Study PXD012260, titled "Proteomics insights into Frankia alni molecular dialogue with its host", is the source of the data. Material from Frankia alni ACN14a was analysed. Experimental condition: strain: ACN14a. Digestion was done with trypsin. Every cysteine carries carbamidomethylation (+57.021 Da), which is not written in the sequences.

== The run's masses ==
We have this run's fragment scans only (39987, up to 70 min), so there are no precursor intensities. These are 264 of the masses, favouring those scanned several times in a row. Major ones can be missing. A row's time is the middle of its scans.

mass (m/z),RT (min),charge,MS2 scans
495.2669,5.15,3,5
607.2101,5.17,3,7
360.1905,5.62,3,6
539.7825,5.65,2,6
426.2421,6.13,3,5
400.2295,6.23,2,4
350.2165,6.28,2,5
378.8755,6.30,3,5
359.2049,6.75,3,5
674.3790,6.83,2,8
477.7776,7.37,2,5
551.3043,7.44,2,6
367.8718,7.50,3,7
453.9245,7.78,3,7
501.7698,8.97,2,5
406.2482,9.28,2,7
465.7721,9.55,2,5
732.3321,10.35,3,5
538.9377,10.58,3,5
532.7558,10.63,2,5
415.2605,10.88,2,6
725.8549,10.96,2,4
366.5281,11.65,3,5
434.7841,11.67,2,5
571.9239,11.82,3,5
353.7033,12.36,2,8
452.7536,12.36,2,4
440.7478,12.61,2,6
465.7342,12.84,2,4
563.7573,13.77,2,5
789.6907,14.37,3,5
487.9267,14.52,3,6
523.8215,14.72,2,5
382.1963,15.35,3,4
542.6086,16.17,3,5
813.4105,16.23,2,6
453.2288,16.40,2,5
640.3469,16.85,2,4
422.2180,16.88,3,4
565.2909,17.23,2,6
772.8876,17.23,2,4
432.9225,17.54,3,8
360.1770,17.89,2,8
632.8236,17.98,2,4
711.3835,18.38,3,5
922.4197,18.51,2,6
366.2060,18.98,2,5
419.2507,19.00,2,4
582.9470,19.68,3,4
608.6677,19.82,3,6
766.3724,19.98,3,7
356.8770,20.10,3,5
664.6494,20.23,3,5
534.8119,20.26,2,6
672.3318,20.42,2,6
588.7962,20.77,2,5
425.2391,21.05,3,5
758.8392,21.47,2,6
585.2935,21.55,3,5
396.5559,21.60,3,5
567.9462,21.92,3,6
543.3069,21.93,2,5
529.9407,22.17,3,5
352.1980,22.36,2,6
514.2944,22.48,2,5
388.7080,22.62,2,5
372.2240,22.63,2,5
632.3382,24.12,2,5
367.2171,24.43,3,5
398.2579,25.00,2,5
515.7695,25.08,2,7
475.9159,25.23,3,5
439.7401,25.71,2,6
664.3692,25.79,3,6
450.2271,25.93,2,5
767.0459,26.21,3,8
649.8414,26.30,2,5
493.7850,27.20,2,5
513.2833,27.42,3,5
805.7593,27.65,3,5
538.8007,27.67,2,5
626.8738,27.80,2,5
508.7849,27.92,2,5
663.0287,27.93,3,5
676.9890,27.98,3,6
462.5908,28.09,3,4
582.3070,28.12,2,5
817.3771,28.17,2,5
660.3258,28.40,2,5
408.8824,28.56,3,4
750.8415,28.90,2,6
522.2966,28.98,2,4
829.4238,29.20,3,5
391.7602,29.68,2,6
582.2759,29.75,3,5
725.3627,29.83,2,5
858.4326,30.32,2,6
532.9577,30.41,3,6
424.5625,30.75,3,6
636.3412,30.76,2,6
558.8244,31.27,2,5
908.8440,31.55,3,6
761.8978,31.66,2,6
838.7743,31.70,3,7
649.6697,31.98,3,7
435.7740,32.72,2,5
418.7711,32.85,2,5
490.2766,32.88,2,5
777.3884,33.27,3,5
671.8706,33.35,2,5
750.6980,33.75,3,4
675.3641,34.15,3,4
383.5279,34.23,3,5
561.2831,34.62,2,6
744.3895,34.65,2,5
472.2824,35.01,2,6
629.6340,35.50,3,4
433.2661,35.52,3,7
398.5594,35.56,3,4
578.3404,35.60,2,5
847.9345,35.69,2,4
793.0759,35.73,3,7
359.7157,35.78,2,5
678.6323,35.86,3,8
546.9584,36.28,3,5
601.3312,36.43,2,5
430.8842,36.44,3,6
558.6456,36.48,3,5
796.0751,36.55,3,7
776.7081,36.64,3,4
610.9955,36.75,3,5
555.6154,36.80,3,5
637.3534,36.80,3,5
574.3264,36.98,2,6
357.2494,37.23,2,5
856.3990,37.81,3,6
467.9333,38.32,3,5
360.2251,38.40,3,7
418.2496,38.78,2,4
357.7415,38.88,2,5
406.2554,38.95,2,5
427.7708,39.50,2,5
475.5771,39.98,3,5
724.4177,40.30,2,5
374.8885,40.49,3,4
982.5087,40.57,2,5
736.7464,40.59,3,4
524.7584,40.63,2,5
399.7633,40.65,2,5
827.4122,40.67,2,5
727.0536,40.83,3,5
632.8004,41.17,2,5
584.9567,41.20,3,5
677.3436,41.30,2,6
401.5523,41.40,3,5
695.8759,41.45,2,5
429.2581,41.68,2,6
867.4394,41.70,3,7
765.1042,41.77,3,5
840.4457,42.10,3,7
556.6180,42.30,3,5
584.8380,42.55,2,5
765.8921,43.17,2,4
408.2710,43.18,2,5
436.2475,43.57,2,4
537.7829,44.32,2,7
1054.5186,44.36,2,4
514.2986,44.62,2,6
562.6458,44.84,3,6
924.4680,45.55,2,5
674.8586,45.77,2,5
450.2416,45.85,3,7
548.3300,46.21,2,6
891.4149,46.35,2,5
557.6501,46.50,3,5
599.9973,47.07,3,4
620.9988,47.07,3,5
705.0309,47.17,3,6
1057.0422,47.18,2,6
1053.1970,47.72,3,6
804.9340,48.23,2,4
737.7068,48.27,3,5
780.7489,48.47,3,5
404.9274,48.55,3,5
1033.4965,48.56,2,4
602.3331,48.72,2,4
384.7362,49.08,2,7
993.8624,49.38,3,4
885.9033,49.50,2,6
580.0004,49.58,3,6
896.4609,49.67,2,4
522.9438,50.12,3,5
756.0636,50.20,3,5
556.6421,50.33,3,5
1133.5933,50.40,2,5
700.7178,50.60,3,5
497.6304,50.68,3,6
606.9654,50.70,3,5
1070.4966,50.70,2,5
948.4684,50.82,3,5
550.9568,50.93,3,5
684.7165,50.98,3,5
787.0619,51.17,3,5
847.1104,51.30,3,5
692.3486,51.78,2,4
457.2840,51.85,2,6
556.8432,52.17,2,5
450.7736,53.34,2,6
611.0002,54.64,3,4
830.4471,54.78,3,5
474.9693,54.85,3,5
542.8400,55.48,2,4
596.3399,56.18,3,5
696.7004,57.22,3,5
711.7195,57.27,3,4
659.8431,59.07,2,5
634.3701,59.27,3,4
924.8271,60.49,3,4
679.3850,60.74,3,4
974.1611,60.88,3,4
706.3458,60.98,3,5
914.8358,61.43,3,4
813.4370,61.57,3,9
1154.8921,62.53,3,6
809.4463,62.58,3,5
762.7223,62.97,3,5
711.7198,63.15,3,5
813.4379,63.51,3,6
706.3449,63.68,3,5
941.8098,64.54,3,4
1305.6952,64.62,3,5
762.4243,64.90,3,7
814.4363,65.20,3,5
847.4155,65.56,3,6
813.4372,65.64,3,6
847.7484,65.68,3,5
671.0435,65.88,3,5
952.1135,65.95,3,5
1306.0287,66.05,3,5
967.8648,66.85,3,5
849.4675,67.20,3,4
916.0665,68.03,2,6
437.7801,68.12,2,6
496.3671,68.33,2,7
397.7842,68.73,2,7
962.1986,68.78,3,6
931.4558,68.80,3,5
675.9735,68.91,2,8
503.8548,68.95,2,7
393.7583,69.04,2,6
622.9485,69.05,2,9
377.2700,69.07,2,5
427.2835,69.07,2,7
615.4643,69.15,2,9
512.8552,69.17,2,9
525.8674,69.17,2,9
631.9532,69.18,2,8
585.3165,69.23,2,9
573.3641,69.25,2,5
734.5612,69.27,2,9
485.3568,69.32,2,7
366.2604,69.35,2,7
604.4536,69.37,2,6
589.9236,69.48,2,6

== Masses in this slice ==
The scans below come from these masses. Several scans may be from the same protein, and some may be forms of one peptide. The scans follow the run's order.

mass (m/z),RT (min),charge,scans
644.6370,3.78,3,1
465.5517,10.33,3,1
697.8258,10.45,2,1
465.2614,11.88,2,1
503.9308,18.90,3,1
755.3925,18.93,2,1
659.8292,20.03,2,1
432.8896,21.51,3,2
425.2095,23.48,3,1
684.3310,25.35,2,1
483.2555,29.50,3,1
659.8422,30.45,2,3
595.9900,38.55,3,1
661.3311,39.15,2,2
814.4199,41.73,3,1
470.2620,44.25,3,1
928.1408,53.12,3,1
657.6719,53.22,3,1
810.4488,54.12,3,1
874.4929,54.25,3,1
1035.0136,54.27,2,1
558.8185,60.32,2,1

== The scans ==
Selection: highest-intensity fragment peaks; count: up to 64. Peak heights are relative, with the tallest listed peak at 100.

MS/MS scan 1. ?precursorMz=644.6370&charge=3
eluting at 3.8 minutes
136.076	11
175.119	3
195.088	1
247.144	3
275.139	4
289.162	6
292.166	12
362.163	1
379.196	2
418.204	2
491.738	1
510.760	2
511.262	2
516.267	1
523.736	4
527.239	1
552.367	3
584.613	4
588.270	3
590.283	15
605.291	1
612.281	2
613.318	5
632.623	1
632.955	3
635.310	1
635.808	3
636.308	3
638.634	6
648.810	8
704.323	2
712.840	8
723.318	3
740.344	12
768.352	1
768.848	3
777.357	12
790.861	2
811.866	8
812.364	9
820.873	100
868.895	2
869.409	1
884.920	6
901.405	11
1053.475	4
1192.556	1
Peptide matches:
* YKSEQSRPTDQGHEGGR (confidence 99%)
Assignments: 136.076 (immonium Y), 175.119 (y1), 195.088 (int. GH), 275.139 (b2-NH3), 289.162 (y3), 292.166 (b2), 379.196 (b3), 418.204 (y4), 527.239 (y10++), 588.270 (b10-NH3++), 590.283 (y16+++), 605.291 (y11++), 612.281 (y6), 636.308 (b5), 638.634 (parent-H2O+++), 648.810 (y12++), 704.323 (y13-NH3++), 712.840 (y13++), 740.344 (y7), 768.352 (y14-H2O++), 768.848 (y14-NH3++), 777.357 (y14++), 811.866 (y15-H2O++), 812.364 (y15-NH3++), 820.873 (y15++), 884.920 (y16++), 1053.475 (y10), 1192.556 (b10)

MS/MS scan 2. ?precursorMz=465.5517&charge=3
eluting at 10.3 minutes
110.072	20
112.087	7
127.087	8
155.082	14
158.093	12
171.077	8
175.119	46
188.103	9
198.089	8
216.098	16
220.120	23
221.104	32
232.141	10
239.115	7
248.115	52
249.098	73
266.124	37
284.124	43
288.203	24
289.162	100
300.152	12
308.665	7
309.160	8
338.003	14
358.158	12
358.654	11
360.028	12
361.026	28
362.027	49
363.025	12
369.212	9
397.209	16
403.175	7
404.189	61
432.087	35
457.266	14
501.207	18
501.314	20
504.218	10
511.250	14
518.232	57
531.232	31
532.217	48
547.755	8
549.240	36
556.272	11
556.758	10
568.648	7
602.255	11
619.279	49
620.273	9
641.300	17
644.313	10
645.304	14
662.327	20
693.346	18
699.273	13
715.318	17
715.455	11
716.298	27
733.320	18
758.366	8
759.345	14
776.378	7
Peptide matches:
* QHPGEINTNDGGR (confidence 99%)
Assignments: 110.072 (immonium H), 112.087 (immonium R-NH3), 127.087 (int. PG-CO), 155.082 (int. PG), 158.093 (y1-NH3), 175.119 (y1), 188.103 (int. NT-CO), 198.089 (int. NT-H2O), 216.098 (int. NT), 232.141 (y2), 248.115 (b2-H2O), 249.098 (b2-NH3), 266.124 (b2), 284.124 (int. PGE), 289.162 (y3), 358.158 (y7-H2O++), 358.654 (y7-NH3++), 397.209 (int. PGEI), 403.175 (b4-NH3), 404.189 (y4), 501.207 (y5-NH3), 511.250 (int. PGEIN), 518.232 (y5), 531.232 (b5-H2O), 532.217 (b5-NH3), 549.240 (b5), 556.758 (y11-NH3++), 602.255 (y6-NH3), 619.279 (y6), 644.313 (b6-H2O), 645.304 (b6-NH3), 662.327 (b6), 715.318 (y7-H2O), 716.298 (y7-NH3), 733.320 (y7), 758.366 (b7-H2O), 759.345 (b7-NH3), 776.378 (b7)

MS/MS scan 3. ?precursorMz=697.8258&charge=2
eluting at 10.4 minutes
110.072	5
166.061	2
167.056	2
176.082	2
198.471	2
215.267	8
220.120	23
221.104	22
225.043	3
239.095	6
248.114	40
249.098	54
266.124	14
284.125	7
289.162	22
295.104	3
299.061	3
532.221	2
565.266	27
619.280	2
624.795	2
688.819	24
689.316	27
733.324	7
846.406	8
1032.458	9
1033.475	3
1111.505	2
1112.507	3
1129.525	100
The same neutral mass as scan 2, in a different charge state and at about the same time. Recurring here: that scan's b2, y3, y6 and y7.
Peptide matches:
* QHPGEINTNDGGR (confidence 99%)
Assignments: 110.072 (immonium H), 248.114 (b2-H2O), 249.098 (b2-NH3), 266.124 (b2), 284.125 (int. PGE), 289.162 (y3), 532.221 (b5-NH3), 565.266 (y11++), 619.280 (y6), 624.795 (y12-H2O++), 688.819 (parent-H2O++), 689.316 (parent-NH3++), 733.324 (y7), 846.406 (y8), 1111.505 (y11-H2O), 1112.507 (y11-NH3), 1129.525 (y11)

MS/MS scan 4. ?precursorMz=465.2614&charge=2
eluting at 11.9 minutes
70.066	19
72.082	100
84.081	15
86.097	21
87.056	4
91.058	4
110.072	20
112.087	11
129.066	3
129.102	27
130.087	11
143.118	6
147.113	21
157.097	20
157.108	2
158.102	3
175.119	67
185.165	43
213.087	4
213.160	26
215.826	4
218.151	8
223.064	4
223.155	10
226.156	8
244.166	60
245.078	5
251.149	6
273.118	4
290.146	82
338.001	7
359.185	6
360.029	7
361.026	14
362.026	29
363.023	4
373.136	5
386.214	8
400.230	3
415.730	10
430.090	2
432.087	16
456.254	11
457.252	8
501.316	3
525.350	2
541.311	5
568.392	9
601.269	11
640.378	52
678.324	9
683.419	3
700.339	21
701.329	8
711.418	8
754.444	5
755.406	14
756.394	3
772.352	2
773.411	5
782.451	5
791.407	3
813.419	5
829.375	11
Peptide matches:
* VLVGRDDR (confidence 95%)
Assignments: 72.082 (immonium V), 86.097 (immonium L/I), 112.087 (immonium R-NH3), 129.102 (int. VG-CO), 157.097 (int. VG), 157.108 (y1-H2O), 158.102 (int. VG iso1), 175.119 (y1), 185.165 (a2), 213.160 (b2), 273.118 (y2-NH3), 290.146 (y2), 359.185 (y6++), 415.730 (y7++), 456.254 (parent-H2O++), 525.350 (b5), 601.269 (y5-NH3), 640.378 (b6), 700.339 (y6-NH3), 755.406 (b7), 813.419 (y7-NH3)

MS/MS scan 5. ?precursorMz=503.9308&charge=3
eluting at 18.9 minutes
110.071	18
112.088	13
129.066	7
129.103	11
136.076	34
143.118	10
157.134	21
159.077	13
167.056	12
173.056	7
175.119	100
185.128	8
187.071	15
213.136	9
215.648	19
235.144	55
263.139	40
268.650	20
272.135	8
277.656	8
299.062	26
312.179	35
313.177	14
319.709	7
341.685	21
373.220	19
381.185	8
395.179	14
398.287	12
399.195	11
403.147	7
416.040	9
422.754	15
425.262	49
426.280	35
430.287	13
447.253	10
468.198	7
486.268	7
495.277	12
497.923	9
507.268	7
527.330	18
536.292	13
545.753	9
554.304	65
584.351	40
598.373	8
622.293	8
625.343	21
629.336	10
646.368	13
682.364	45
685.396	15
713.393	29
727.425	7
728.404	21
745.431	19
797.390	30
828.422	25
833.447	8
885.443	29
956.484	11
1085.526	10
Peptide matches:
* GRLVTGEDGAELHR (confidence 99%)
Assignments: 110.071 (immonium H), 112.088 (immonium R-NH3), 129.066 (int. GA), 159.077 (int. TG), 173.056 (int. DG), 175.119 (y1), 187.071 (int. GE), 213.136 (y3++), 268.650 (y4-H2O++), 277.656 (y4++), 312.179 (y2), 313.177 (y5++), 341.685 (y6++), 398.287 (a4), 399.195 (y7++), 403.147 (int. TGED), 425.262 (y3), 426.280 (b4), 497.923 (parent-H2O+++), 527.330 (b5), 536.292 (y4-H2O), 554.304 (y4), 584.351 (b6), 625.343 (y5), 682.364 (y6), 685.396 (a7), 713.393 (b7), 797.390 (y7), 828.422 (b8), 885.443 (b9), 956.484 (b10), 1085.526 (b11)
Further peaks fit a co-eluting peptide: YVVTDVRR (2+, m/z 504.28): 263.139 (b2), 430.287 (y3), 646.368 (y5), 745.431 (y6), 833.447 (b7)

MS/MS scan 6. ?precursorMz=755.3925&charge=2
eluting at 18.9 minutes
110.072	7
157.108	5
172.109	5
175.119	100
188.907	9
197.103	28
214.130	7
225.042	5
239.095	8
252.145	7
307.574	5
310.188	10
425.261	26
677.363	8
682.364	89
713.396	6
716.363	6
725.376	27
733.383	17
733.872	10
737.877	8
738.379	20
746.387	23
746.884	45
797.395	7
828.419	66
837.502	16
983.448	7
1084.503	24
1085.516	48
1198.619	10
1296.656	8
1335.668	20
The same neutral mass as scan 5, in a different charge state and at about the same time. Shared peaks include scan 5's b7, b8, b11, y1, y3, y6 and y7.
Peptide matches:
* GRLVTGEDGAELHR (confidence 99%)
Assignments: 110.072 (immonium H), 157.108 (y1-H2O), 175.119 (y1), 197.103 (b2-NH3), 214.130 (b2), 310.188 (b3-NH3), 425.261 (y3), 682.364 (y6), 713.396 (b7), 746.387 (parent-H2O++), 746.884 (parent-NH3++), 797.395 (y7), 828.419 (b8), 983.448 (y9), 1084.503 (y10), 1085.516 (b11), 1198.619 (b12), 1296.656 (y12), 1335.668 (b13)

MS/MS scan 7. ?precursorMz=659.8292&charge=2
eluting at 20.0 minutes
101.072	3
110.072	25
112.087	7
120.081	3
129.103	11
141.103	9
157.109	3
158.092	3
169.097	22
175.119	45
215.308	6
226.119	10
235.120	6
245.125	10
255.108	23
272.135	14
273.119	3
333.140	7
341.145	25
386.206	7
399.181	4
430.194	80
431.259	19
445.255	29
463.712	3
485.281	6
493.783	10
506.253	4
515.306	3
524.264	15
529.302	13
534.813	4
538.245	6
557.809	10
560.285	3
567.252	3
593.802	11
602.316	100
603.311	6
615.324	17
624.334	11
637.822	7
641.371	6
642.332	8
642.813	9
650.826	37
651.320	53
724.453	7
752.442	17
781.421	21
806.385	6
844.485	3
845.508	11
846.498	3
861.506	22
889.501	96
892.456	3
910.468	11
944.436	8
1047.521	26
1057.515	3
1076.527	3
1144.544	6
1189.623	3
Peptide matches:
* DRHESATFLSR (confidence 99%)
Assignments: 110.072 (immonium H), 112.087 (immonium R-NH3), 120.081 (immonium F), 157.109 (y1-H2O), 158.092 (y1-NH3), 175.119 (y1), 245.125 (y2-NH3), 255.108 (b2-NH3), 272.135 (b2), 399.181 (b7++), 463.712 (b8-H2O++), 524.264 (y9++), 538.245 (b4), 593.802 (y10-NH3++), 602.316 (y10++), 650.826 (parent-H2O++), 651.320 (parent-NH3++), 781.421 (y7), 892.456 (y8-H2O), 910.468 (y8), 1047.521 (y9), 1057.515 (b9), 1144.544 (b10)

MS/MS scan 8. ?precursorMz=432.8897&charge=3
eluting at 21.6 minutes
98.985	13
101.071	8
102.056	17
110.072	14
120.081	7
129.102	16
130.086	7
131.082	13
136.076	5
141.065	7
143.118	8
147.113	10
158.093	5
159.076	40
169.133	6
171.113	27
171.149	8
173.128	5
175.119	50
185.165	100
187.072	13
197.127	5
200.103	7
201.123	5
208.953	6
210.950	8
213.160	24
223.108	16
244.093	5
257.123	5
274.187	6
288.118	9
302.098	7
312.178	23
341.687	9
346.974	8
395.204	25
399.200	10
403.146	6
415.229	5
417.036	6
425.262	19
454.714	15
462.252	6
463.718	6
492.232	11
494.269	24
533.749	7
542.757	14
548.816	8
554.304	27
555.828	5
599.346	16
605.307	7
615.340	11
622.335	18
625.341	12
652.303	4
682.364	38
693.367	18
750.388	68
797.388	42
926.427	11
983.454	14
Against scan 6, the neutral mass is about 213.12 Da lighter. Shared peaks include that scan's y1, y3, y6, y7 and y9.
Peptide matches:
* LVTGEDGAELHR (confidence 99%)
Assignments: 102.056 (immonium E), 110.072 (immonium H), 131.082 (int. TG-CO), 141.065 (int. TG-H2O), 158.093 (y1-NH3), 159.076 (int. TG), 173.128 (int. VT-CO), 175.119 (y1), 185.165 (a2), 187.072 (int. GE), 201.123 (int. VT), 213.160 (b2), 244.093 (int. DGA), 288.118 (int. TGE), 302.098 (int. GED), 312.178 (y2), 341.687 (y6++), 399.200 (y7++), 403.146 (int. TGED), 425.262 (y3), 454.714 (y8-H2O++), 463.718 (y8++), 492.232 (y9++), 533.749 (y10-H2O++), 542.757 (y10++), 554.304 (y4), 625.341 (y5), 682.364 (y6), 797.388 (y7), 926.427 (y8), 983.454 (y9)

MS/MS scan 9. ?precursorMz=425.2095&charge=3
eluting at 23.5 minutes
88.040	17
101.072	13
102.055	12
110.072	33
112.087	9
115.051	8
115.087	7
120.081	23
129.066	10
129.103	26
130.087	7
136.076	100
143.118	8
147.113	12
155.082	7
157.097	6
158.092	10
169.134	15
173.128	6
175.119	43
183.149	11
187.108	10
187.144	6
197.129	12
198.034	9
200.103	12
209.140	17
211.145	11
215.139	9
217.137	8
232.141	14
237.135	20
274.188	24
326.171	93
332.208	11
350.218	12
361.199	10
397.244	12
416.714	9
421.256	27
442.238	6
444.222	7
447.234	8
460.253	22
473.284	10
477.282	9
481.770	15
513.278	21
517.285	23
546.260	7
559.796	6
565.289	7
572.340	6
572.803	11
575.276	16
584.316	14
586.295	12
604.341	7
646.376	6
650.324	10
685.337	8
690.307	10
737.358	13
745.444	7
Peptide matches:
* HVIAYDDGEVR (confidence 99%)
Assignments: 88.040 (immonium D), 102.055 (immonium E), 110.072 (immonium H), 112.087 (immonium R-NH3), 136.076 (immonium Y), 158.092 (y1-NH3), 175.119 (y1), 209.140 (a2), 237.135 (b2), 274.188 (y2), 332.208 (b3-H2O), 350.218 (b3), 421.256 (b4), 442.238 (y4-H2O), 460.253 (y4), 575.276 (y5), 584.316 (b5), 690.307 (y6)

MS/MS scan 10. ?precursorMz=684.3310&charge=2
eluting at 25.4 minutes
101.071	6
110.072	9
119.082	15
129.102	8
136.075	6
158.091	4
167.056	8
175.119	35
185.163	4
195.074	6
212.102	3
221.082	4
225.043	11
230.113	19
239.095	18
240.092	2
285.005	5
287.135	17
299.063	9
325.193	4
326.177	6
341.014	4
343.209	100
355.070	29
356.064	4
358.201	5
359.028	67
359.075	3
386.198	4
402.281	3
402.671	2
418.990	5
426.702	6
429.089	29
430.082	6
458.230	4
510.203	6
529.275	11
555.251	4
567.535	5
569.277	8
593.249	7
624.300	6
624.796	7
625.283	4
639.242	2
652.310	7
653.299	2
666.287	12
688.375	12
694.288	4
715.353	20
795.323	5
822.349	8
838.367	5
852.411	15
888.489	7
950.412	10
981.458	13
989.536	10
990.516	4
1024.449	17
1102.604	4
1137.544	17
Peptide matches:
* TQGVEHWADPAR isolated at M+1 (confidence 99%)
Assignments: 101.071 (immonium Q), 110.072 (immonium H), 158.091 (y1-NH3), 175.119 (y1), 212.102 (b2-H2O), 230.113 (b2), 287.135 (b3), 326.177 (y3-NH3), 343.209 (y3), 386.198 (b4), 458.230 (y4), 529.275 (y5), 569.277 (y10++), 624.300 (y11-H2O++), 624.796 (y11-NH3++), 652.310 (b6), 715.353 (y6), 852.411 (y7), 981.458 (y8), 1024.449 (b9), 1137.544 (y10)

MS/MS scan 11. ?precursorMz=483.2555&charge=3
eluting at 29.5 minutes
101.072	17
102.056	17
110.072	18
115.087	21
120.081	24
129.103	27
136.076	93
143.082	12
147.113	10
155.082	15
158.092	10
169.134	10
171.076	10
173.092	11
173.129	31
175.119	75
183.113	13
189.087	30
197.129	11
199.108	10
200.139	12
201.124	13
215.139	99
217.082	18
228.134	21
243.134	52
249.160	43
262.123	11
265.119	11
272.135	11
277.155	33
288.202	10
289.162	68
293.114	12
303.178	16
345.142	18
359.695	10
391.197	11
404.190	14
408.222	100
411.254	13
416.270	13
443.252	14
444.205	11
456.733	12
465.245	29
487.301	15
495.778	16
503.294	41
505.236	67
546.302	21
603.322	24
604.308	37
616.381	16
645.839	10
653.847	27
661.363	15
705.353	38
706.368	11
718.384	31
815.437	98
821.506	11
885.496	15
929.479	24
Peptide matches:
* LEYLNPGGSVKDR (confidence 99%)
Assignments: 102.056 (immonium E), 136.076 (immonium Y), 155.082 (int. PG), 158.092 (y1-NH3), 175.119 (y1), 200.139 (int. LN-CO), 215.139 (a2), 228.134 (int. LN), 243.134 (b2), 249.160 (int. YL-CO), 265.119 (int. EY-CO), 272.135 (y2-H2O), 277.155 (int. YL), 293.114 (int. EY), 359.695 (y7++), 391.197 (int. YLN), 408.222 (y8++), 456.733 (y9-NH3++), 465.245 (y9++), 603.322 (y11++), 661.363 (y6), 718.384 (y7), 815.437 (y8), 929.479 (y9)

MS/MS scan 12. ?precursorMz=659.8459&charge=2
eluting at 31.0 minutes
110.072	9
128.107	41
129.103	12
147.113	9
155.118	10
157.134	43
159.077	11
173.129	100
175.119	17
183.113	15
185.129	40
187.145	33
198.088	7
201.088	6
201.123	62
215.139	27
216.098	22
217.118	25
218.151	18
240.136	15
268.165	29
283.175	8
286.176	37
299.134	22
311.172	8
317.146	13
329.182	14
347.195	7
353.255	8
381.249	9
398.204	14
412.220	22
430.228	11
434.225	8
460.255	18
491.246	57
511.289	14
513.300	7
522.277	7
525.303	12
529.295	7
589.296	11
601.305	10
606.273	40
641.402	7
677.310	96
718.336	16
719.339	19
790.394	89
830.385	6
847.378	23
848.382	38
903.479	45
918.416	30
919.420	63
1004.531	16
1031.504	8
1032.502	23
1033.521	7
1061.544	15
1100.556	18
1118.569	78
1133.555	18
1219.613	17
Peptide matches:
* VTGGTLLADGSEAK (confidence 99%)
Assignments: 129.103 (y1-H2O), 147.113 (y1), 157.134 (int. LA-CO), 159.077 (int. TG), 173.129 (a2), 183.113 (b2-H2O), 185.129 (int. LA), 187.145 (int. TL-CO), 198.088 (int. TGG-H2O), 201.088 (int. EA), 201.123 (b2), 215.139 (int. TL), 216.098 (int. TGG), 218.151 (y2), 240.136 (b3-H2O), 317.146 (int. TGGT), 329.182 (y3-H2O), 347.195 (y3), 398.204 (b5-H2O), 434.225 (y4), 491.246 (y5), 511.289 (b6-H2O), 522.277 (y11-H2O++), 529.295 (b6), 601.305 (y13-H2O++), 606.273 (y6), 677.310 (y7), 790.394 (y8), 903.479 (y9), 1004.531 (y10), 1061.544 (y11), 1100.556 (y12-H2O), 1118.569 (y12), 1219.613 (y13)

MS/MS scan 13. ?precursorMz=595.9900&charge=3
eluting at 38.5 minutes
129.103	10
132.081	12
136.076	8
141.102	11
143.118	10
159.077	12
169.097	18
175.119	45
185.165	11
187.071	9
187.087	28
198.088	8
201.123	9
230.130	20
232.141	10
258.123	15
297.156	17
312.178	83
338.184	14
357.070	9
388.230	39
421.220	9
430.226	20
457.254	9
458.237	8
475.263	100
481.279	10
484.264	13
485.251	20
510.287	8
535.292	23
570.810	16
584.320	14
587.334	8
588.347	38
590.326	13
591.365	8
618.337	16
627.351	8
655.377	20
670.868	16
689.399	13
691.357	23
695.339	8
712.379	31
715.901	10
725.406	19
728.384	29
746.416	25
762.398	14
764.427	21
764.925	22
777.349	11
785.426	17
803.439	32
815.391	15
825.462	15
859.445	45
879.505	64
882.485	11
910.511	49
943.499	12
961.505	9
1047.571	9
Peptide matches:
* VTHFVAGIGTGGTISGVGR (confidence 99%)
Assignments: 159.077 (int. GT), 175.119 (y1), 201.123 (b2), 232.141 (y2), 338.184 (b3), 388.230 (y4), 457.254 (y5-H2O), 458.237 (y5-NH3), 475.263 (y5), 485.251 (b4), 584.320 (b5), 588.347 (y6), 689.399 (y7), 712.379 (b7), 728.384 (b16++), 746.416 (y8), 785.426 (y9-H2O), 803.439 (y9), 825.462 (b8), 882.485 (b9), 943.499 (y11-H2O), 961.505 (y11)

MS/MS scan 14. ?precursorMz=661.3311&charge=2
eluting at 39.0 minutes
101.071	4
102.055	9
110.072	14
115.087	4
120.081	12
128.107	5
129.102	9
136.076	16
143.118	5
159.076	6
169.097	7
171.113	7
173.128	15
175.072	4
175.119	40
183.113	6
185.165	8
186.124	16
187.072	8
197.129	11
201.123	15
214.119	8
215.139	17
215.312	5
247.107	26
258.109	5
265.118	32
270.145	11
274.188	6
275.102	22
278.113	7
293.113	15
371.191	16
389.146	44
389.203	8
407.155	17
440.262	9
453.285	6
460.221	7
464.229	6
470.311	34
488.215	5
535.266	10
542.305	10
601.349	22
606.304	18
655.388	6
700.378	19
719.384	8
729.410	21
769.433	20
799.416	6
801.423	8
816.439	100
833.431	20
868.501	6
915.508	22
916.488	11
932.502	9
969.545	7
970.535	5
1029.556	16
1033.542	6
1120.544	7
Peptide matches:
* EYNVSQMPVVR (confidence 99%)
Assignments: 101.071 (immonium Q), 102.055 (a1), 136.076 (immonium Y), 175.119 (y1), 186.124 (int. NV-CO), 197.129 (int. PV), 214.119 (int. NV), 265.118 (a2), 274.188 (y2), 275.102 (b2-H2O), 278.113 (int. YN), 293.113 (b2), 389.146 (b3-H2O), 407.155 (b3), 453.285 (y4-NH3), 470.311 (y4), 488.215 (b4-H2O), 601.349 (y5), 729.410 (y6), 799.416 (y7-NH3), 816.439 (y7), 915.508 (y8), 1029.556 (y9)
Further peaks fit a co-eluting peptide: SSITVNLAAAM[+15.9949]AR (2+, m/z 660.85): 175.072 (b2), 389.203 (b4), 464.229 (y4), 535.266 (y5), 606.304 (y6), 719.384 (y7), 833.431 (y8), 932.502 (y9), 1033.542 (y10)

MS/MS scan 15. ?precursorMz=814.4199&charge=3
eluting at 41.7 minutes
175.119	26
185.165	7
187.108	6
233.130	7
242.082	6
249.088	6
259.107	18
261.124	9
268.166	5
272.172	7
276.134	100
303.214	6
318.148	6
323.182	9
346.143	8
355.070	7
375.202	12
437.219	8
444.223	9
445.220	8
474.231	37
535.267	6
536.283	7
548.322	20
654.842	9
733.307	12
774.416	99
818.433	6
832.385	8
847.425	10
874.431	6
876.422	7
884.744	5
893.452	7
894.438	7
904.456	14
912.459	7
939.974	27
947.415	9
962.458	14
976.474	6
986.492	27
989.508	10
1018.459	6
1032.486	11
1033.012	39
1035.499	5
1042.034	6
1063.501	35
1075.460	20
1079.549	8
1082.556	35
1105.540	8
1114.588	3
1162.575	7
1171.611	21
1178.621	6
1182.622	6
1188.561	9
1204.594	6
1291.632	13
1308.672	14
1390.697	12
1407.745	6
Peptide matches:
* FQVSVAGDEVVHGKPDPEPYLR isolated at M+2 (confidence 99%)
Assignments: 175.119 (y1), 187.108 (int. VS), 233.130 (int. PY-CO), 259.107 (b2-NH3), 261.124 (int. PY), 276.134 (b2), 323.182 (int. HGK), 375.202 (b3), 444.223 (b4-H2O), 445.220 (y7++), 548.322 (y4), 654.842 (y11++), 774.416 (y6), 818.433 (y14++), 904.456 (y16++), 939.974 (y17++), 986.492 (y8), 989.508 (y18++), 1032.486 (b10), 1033.012 (y19++), 1082.556 (y20++), 1114.588 (y9), 1171.611 (y10), 1291.632 (y11-NH3), 1308.672 (y11), 1390.697 (y12-NH3), 1407.745 (y12)

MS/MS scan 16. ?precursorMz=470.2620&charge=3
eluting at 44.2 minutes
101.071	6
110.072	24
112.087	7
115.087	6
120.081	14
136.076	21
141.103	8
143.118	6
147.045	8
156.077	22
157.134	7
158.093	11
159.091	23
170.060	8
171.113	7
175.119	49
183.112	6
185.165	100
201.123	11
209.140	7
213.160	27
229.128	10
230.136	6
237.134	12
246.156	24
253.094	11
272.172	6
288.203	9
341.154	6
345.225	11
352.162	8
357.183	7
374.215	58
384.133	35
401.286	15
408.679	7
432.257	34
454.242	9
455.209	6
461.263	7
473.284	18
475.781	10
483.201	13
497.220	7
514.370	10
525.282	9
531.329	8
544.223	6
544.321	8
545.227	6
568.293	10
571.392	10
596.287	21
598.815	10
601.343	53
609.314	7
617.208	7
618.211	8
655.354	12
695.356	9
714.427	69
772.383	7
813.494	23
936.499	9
Peptide matches:
* VLMDHVLGAVGAAR (confidence 99%)
Assignments: 110.072 (immonium H), 112.087 (immonium R-NH3), 143.118 (int. LG-CO), 158.093 (y1-NH3), 171.113 (int. LG), 175.119 (y1), 185.165 (a2), 209.140 (int. HV-CO), 213.160 (b2), 229.128 (y2-NH3), 237.134 (int. HV), 246.156 (y2), 253.094 (int. DH), 352.162 (int. DHV), 374.215 (y4), 384.133 (int. MDH), 473.284 (y5), 475.781 (y10++), 483.201 (int. MDHV), 497.220 (int. LMDH), 544.321 (y6), 568.293 (a5), 596.287 (b5), 598.815 (y12++), 601.343 (y7), 655.354 (y13++), 695.356 (b6), 714.427 (y8), 813.494 (y9), 936.499 (b9)

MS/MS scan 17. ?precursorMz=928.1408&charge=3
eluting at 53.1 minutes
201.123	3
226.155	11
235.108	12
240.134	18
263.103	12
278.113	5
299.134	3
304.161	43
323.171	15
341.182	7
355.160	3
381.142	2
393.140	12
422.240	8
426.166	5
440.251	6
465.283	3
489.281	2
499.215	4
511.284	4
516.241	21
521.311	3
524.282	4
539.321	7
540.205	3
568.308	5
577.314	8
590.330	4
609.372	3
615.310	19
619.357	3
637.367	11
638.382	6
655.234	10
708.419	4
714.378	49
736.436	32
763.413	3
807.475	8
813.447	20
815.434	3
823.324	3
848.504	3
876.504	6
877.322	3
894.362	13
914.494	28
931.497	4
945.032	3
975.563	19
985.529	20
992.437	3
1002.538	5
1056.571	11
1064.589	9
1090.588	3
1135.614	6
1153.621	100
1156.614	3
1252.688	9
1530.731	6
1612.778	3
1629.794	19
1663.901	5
Peptide matches:
* DFYNDPAAPKPNSIVPAATVVVPDER (confidence 99%)
Assignments: 201.123 (int. SI), 226.155 (int. PK), 235.108 (a2), 240.134 (int. PAA), 263.103 (b2), 278.113 (int. YN), 299.134 (int. PNS), 304.161 (y2), 341.182 (int. PAAT), 355.160 (int. DPAA), 393.140 (int. YND), 426.166 (b3), 440.251 (int. PAATV), 465.283 (int. PAAPK), 499.215 (y4-NH3), 511.284 (int. PNSIV), 516.241 (y4), 524.282 (int. PKPNS), 539.321 (int. PAATVV), 540.205 (b4), 568.308 (y11-H2O++), 577.314 (y11++), 615.310 (y5), 637.367 (int. PKPNSI), 655.234 (b5), 714.378 (y6), 813.447 (y7), 823.324 (b7), 894.362 (b8), 914.494 (y8), 945.032 (y18++), 985.529 (y9), 1056.571 (y10), 1064.589 (y21++), 1135.614 (y11-H2O), 1153.621 (y11), 1252.688 (y12), 1530.731 (b14), 1629.794 (b15), 1663.901 (y16)

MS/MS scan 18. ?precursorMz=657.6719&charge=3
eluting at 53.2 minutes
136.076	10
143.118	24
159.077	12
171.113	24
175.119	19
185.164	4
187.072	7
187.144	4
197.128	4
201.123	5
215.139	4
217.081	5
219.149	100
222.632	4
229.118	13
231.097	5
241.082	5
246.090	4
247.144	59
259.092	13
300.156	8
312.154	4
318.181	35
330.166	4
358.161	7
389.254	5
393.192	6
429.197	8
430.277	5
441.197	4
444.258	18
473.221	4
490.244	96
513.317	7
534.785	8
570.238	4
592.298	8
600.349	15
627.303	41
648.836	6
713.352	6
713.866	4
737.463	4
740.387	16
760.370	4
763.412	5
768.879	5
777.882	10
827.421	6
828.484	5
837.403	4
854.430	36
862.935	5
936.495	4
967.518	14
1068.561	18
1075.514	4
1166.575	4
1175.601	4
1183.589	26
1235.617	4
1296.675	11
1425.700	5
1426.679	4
Peptide matches:
* FVAVEELDTLNLHPSMR (confidence 99%)
Assignments: 143.118 (int. VA-CO), 171.113 (int. VA), 175.119 (y1), 187.144 (int. TL-CO), 197.128 (int. TL-H2O), 201.123 (int. VE-CO), 215.139 (int. TL), 217.081 (int. DT), 219.149 (a2), 229.118 (int. VE), 231.097 (int. EE-CO), 241.082 (int. EE-H2O), 247.144 (b2), 259.092 (int. EE), 300.156 (int. AVE), 312.154 (int. LDT-H2O), 318.181 (b3), 330.166 (int. LDT), 358.161 (int. VEE), 393.192 (y3), 429.197 (int. AVEE), 473.221 (y4-NH3), 490.244 (y4), 534.785 (y9++), 592.298 (y10++), 627.303 (y5), 648.836 (y11++), 740.387 (y6), 768.879 (y13-H2O++), 777.882 (y13++), 827.421 (y14++), 837.403 (y7-NH3), 854.430 (y7), 862.935 (y15++), 967.518 (y8), 1068.561 (y9), 1183.589 (y10), 1296.675 (y11)

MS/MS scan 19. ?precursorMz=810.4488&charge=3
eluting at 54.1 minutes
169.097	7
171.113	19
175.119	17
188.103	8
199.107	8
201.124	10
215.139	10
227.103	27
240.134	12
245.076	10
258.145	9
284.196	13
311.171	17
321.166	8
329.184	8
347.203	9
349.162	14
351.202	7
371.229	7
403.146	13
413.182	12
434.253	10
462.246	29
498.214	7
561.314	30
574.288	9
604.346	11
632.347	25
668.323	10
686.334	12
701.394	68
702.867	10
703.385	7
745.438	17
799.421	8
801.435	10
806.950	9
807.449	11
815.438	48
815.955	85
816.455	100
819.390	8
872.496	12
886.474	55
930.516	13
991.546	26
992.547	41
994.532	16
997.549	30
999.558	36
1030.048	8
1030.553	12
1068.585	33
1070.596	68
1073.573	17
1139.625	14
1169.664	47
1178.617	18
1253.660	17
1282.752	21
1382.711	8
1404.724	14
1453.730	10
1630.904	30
Peptide matches:
* LGLSADEIPGGHLVALANPSAVTAR (confidence 90%)
Assignments: 171.113 (b2), 175.119 (y1), 201.124 (int. LS), 245.076 (int. DE), 258.145 (int. GLS), 284.196 (b3), 329.184 (int. GLSA), 347.203 (y3), 349.162 (int. PGGH), 351.202 (y7++), 371.229 (b4), 403.146 (int. SADE), 462.246 (int. PGGHL), 561.314 (int. PGGHLV), 574.288 (b12++), 604.346 (y6), 668.323 (b7-H2O), 686.334 (b7), 701.394 (y7), 799.421 (b8), 806.950 (y17-H2O++), 807.449 (y17-NH3++), 815.438 (y8), 815.955 (y17++), 816.455 (y17++ iso1), 872.496 (y18++), 886.474 (y9), 994.532 (y20++), 999.558 (y10), 1030.048 (y21++), 1030.553 (y21++ iso1), 1070.596 (y11), 1073.573 (y22++), 1169.664 (y12), 1282.752 (y13), 1630.904 (y17)
Further peaks fit a co-eluting peptide: APAENAAGTYAFLLGR (2+, m/z 811.42): 169.097 (b2), 240.134 (b3), 997.549 (y9), 1068.585 (y10), 1139.625 (y11), 1253.660 (y12), 1382.711 (y13)

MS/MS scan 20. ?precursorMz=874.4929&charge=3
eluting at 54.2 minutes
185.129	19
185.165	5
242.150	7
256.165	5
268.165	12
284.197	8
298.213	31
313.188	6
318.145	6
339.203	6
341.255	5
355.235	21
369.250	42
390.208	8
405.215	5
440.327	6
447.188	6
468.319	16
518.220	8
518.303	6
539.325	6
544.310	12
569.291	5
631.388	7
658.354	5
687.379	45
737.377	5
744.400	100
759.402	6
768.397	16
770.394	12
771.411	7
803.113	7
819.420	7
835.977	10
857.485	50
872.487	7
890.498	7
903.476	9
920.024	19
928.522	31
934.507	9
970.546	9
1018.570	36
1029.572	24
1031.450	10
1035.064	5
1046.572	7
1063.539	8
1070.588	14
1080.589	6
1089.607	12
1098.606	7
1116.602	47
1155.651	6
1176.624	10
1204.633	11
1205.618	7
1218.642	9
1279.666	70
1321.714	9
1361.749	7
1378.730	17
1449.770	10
Peptide matches:
* LTPGIAETPAPVLGKLEYLNPGGSVK (confidence 99%)
Assignments: 284.197 (a3), 544.310 (y6), 658.354 (y7), 803.113 (y24+++), 835.977 (y16++), 920.024 (y18++), 934.507 (y9), 970.546 (y19++), 1035.064 (y20++), 1063.539 (y10), 1070.588 (y21++), 1116.602 (b22++), 1155.651 (y23++), 1176.624 (y11), 1361.749 (y13)

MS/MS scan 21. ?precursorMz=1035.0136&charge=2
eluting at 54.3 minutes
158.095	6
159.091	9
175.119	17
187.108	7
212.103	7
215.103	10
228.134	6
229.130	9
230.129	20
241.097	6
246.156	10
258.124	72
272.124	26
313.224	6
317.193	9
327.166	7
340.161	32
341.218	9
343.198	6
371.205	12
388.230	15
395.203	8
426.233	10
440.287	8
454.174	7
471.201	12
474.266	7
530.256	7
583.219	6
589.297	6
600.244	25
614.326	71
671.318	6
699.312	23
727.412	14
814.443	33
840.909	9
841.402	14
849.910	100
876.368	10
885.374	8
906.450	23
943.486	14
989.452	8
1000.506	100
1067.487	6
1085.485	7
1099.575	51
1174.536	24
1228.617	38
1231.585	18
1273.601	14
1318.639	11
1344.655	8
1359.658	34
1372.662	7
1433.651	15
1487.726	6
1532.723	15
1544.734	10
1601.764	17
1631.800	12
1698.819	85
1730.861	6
Peptide matches:
* WALPGGQMEVGESLPEAAAR (confidence 99%)
Assignments: 158.095 (y1-NH3), 159.091 (immonium W), 175.119 (y1), 212.103 (int. PGG), 229.130 (y2-NH3), 230.129 (a2), 246.156 (y2), 258.124 (b2), 272.124 (int. EAA), 317.193 (y3), 340.161 (int. PGGQ), 371.205 (b3), 388.230 (y4), 471.201 (int. PGGQM), 600.244 (int. PGGQME), 614.326 (y6), 727.412 (y7), 814.443 (y8), 840.909 (y17-H2O++), 841.402 (b8), 849.910 (y17++), 906.450 (y18++), 943.486 (y9), 1000.506 (y10), 1099.575 (y11), 1228.617 (y12), 1359.658 (y13), 1487.726 (y14), 1544.734 (y15), 1601.764 (y16), 1698.819 (y17)

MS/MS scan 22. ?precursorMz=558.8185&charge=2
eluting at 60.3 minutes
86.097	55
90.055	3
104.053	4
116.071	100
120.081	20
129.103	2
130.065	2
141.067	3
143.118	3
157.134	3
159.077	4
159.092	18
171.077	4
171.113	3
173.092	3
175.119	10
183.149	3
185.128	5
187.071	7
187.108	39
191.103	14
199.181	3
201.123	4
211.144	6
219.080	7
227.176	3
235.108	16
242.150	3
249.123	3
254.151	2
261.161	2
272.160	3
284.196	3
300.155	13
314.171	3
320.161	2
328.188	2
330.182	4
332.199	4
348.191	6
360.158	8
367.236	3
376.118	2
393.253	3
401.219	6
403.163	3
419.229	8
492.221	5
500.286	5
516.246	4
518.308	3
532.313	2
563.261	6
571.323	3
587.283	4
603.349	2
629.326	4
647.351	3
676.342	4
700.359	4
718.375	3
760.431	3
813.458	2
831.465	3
Peptide matches:
* ADLLSFLAVAP (confidence 99%)
Assignments: 86.097 (immonium L/I), 116.071 (y1), 120.081 (immonium F), 143.118 (int. AV-CO), 157.134 (int. LA-CO), 159.077 (a2), 171.113 (int. AV), 185.128 (int. LA), 187.071 (b2), 187.108 (y2), 199.181 (int. LL-CO), 201.123 (int. LS), 227.176 (int. LL), 235.108 (int. SF), 242.150 (int. AVA), 261.161 (int. FL), 272.160 (a3), 284.196 (int. LAV), 300.155 (b3), 330.182 (int. LSF-H2O), 332.199 (int. FLA), 348.191 (int. LSF), 419.229 (int. SFLA), 629.326 (b6-H2O), 647.351 (b6), 760.431 (b7), 813.458 (b8-H2O), 831.465 (b8)

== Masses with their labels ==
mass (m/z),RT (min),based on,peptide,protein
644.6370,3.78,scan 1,YKSEQSRPTDQGHEGGR,cysM
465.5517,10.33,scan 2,QHPGEINTNDGGR,VOC domain-containing protein (Q0RP18)
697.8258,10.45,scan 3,QHPGEINTNDGGR,VOC domain-containing protein (Q0RP18)
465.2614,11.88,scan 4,VLVGRDDR,AB hydrolase-1 domain-containing protein (Q0RAU9)
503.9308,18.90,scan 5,GRLVTGEDGAELHR,"MoaD-like protein (Molybdopterin (MPT) synthase, small subunit chlorate resistance) (Q0RQL9)"
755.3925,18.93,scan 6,GRLVTGEDGAELHR,"MoaD-like protein (Molybdopterin (MPT) synthase, small subunit chlorate resistance) (Q0RQL9)"
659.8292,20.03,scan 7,DRHESATFLSR,VOC domain-containing protein (Q0RP18)
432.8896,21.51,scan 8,LVTGEDGAELHR,"MoaD-like protein (Molybdopterin (MPT) synthase, small subunit chlorate resistance) (Q0RQL9)"
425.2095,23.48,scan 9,HVIAYDDGEVR,MutT-like protein (Q0RHT0)
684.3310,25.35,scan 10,TQGVEHWADPAR isolated at M+1,VOC domain-containing protein (Q0RP18)
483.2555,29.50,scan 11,LEYLNPGGSVKDR,cysM
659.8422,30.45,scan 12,VTGGTLLADGSEAK,MutT-like protein (Q0RHT0)
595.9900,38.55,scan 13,VTHFVAGIGTGGTISGVGR,cysM
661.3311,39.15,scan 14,EYNVSQMPVVR,cysM
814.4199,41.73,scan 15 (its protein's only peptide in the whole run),FQVSVAGDEVVHGKPDPEPYLR isolated at M+2,Phosphatase (Q0RJT3) (rests on one peptide)
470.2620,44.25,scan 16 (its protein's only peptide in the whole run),VLMDHVLGAVGAAR,Phosphatase (Q0RJT3) (rests on one peptide)
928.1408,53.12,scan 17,DFYNDPAAPKPNSIVPAATVVVPDER,MutT-like protein (Q0RHT0)
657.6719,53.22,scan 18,FVAVEELDTLNLHPSMR,MutT-like protein (Q0RHT0)
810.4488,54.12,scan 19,LGLSADEIPGGHLVALANPSAVTAR,AB hydrolase-1 domain-containing protein (Q0RAU9)
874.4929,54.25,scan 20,LTPGIAETPAPVLGKLEYLNPGGSVK,cysM
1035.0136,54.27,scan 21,WALPGGQMEVGESLPEAAAR,MutT-like protein (Q0RHT0)
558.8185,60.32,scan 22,ADLLSFLAVAP,cysM

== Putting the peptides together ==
- Scans 1, 11, 13, 14, 20 and 22: 6 peptides of Cystathionine beta-synthase (cysM, Q0RSK9). These scans cover residues 17-44, 171-189, 330-346, 371-381 and 460-470 of its 470 residues.
- Scans 2, 3, 7 and 10: 3 peptides of VOC domain-containing protein (FRAAL2068, Q0RP18). These scans cover residues 14-24 and 80-104 of its 126 residues.
- Scans 4 and 19: 2 peptides of AB hydrolase-1 domain-containing protein (FRAAL6818, Q0RAU9). These scans cover residues 204-211 and 226-250 of its 265 residues.
- Scans 5, 6 and 8: 2 peptides of MoaD-like protein (Molybdopterin (MPT) synthase, small subunit chlorate resistance) (FRAAL1499, Q0RQL9). These scans cover residues 44-57 of its 106 residues.
- Scans 9, 12, 17, 18 and 21: 5 peptides of MutT-like protein (FRAAL4301, Q0RHT0). These scans cover residues 5-30, 44-63, 87-97, 108-121 and 125-141 of its 157 residues.
- Scans 15 and 16: 2 peptides of Phosphatase (FRAAL3584, Q0RJT3). These scans cover residues 128-163 of its 236 residues.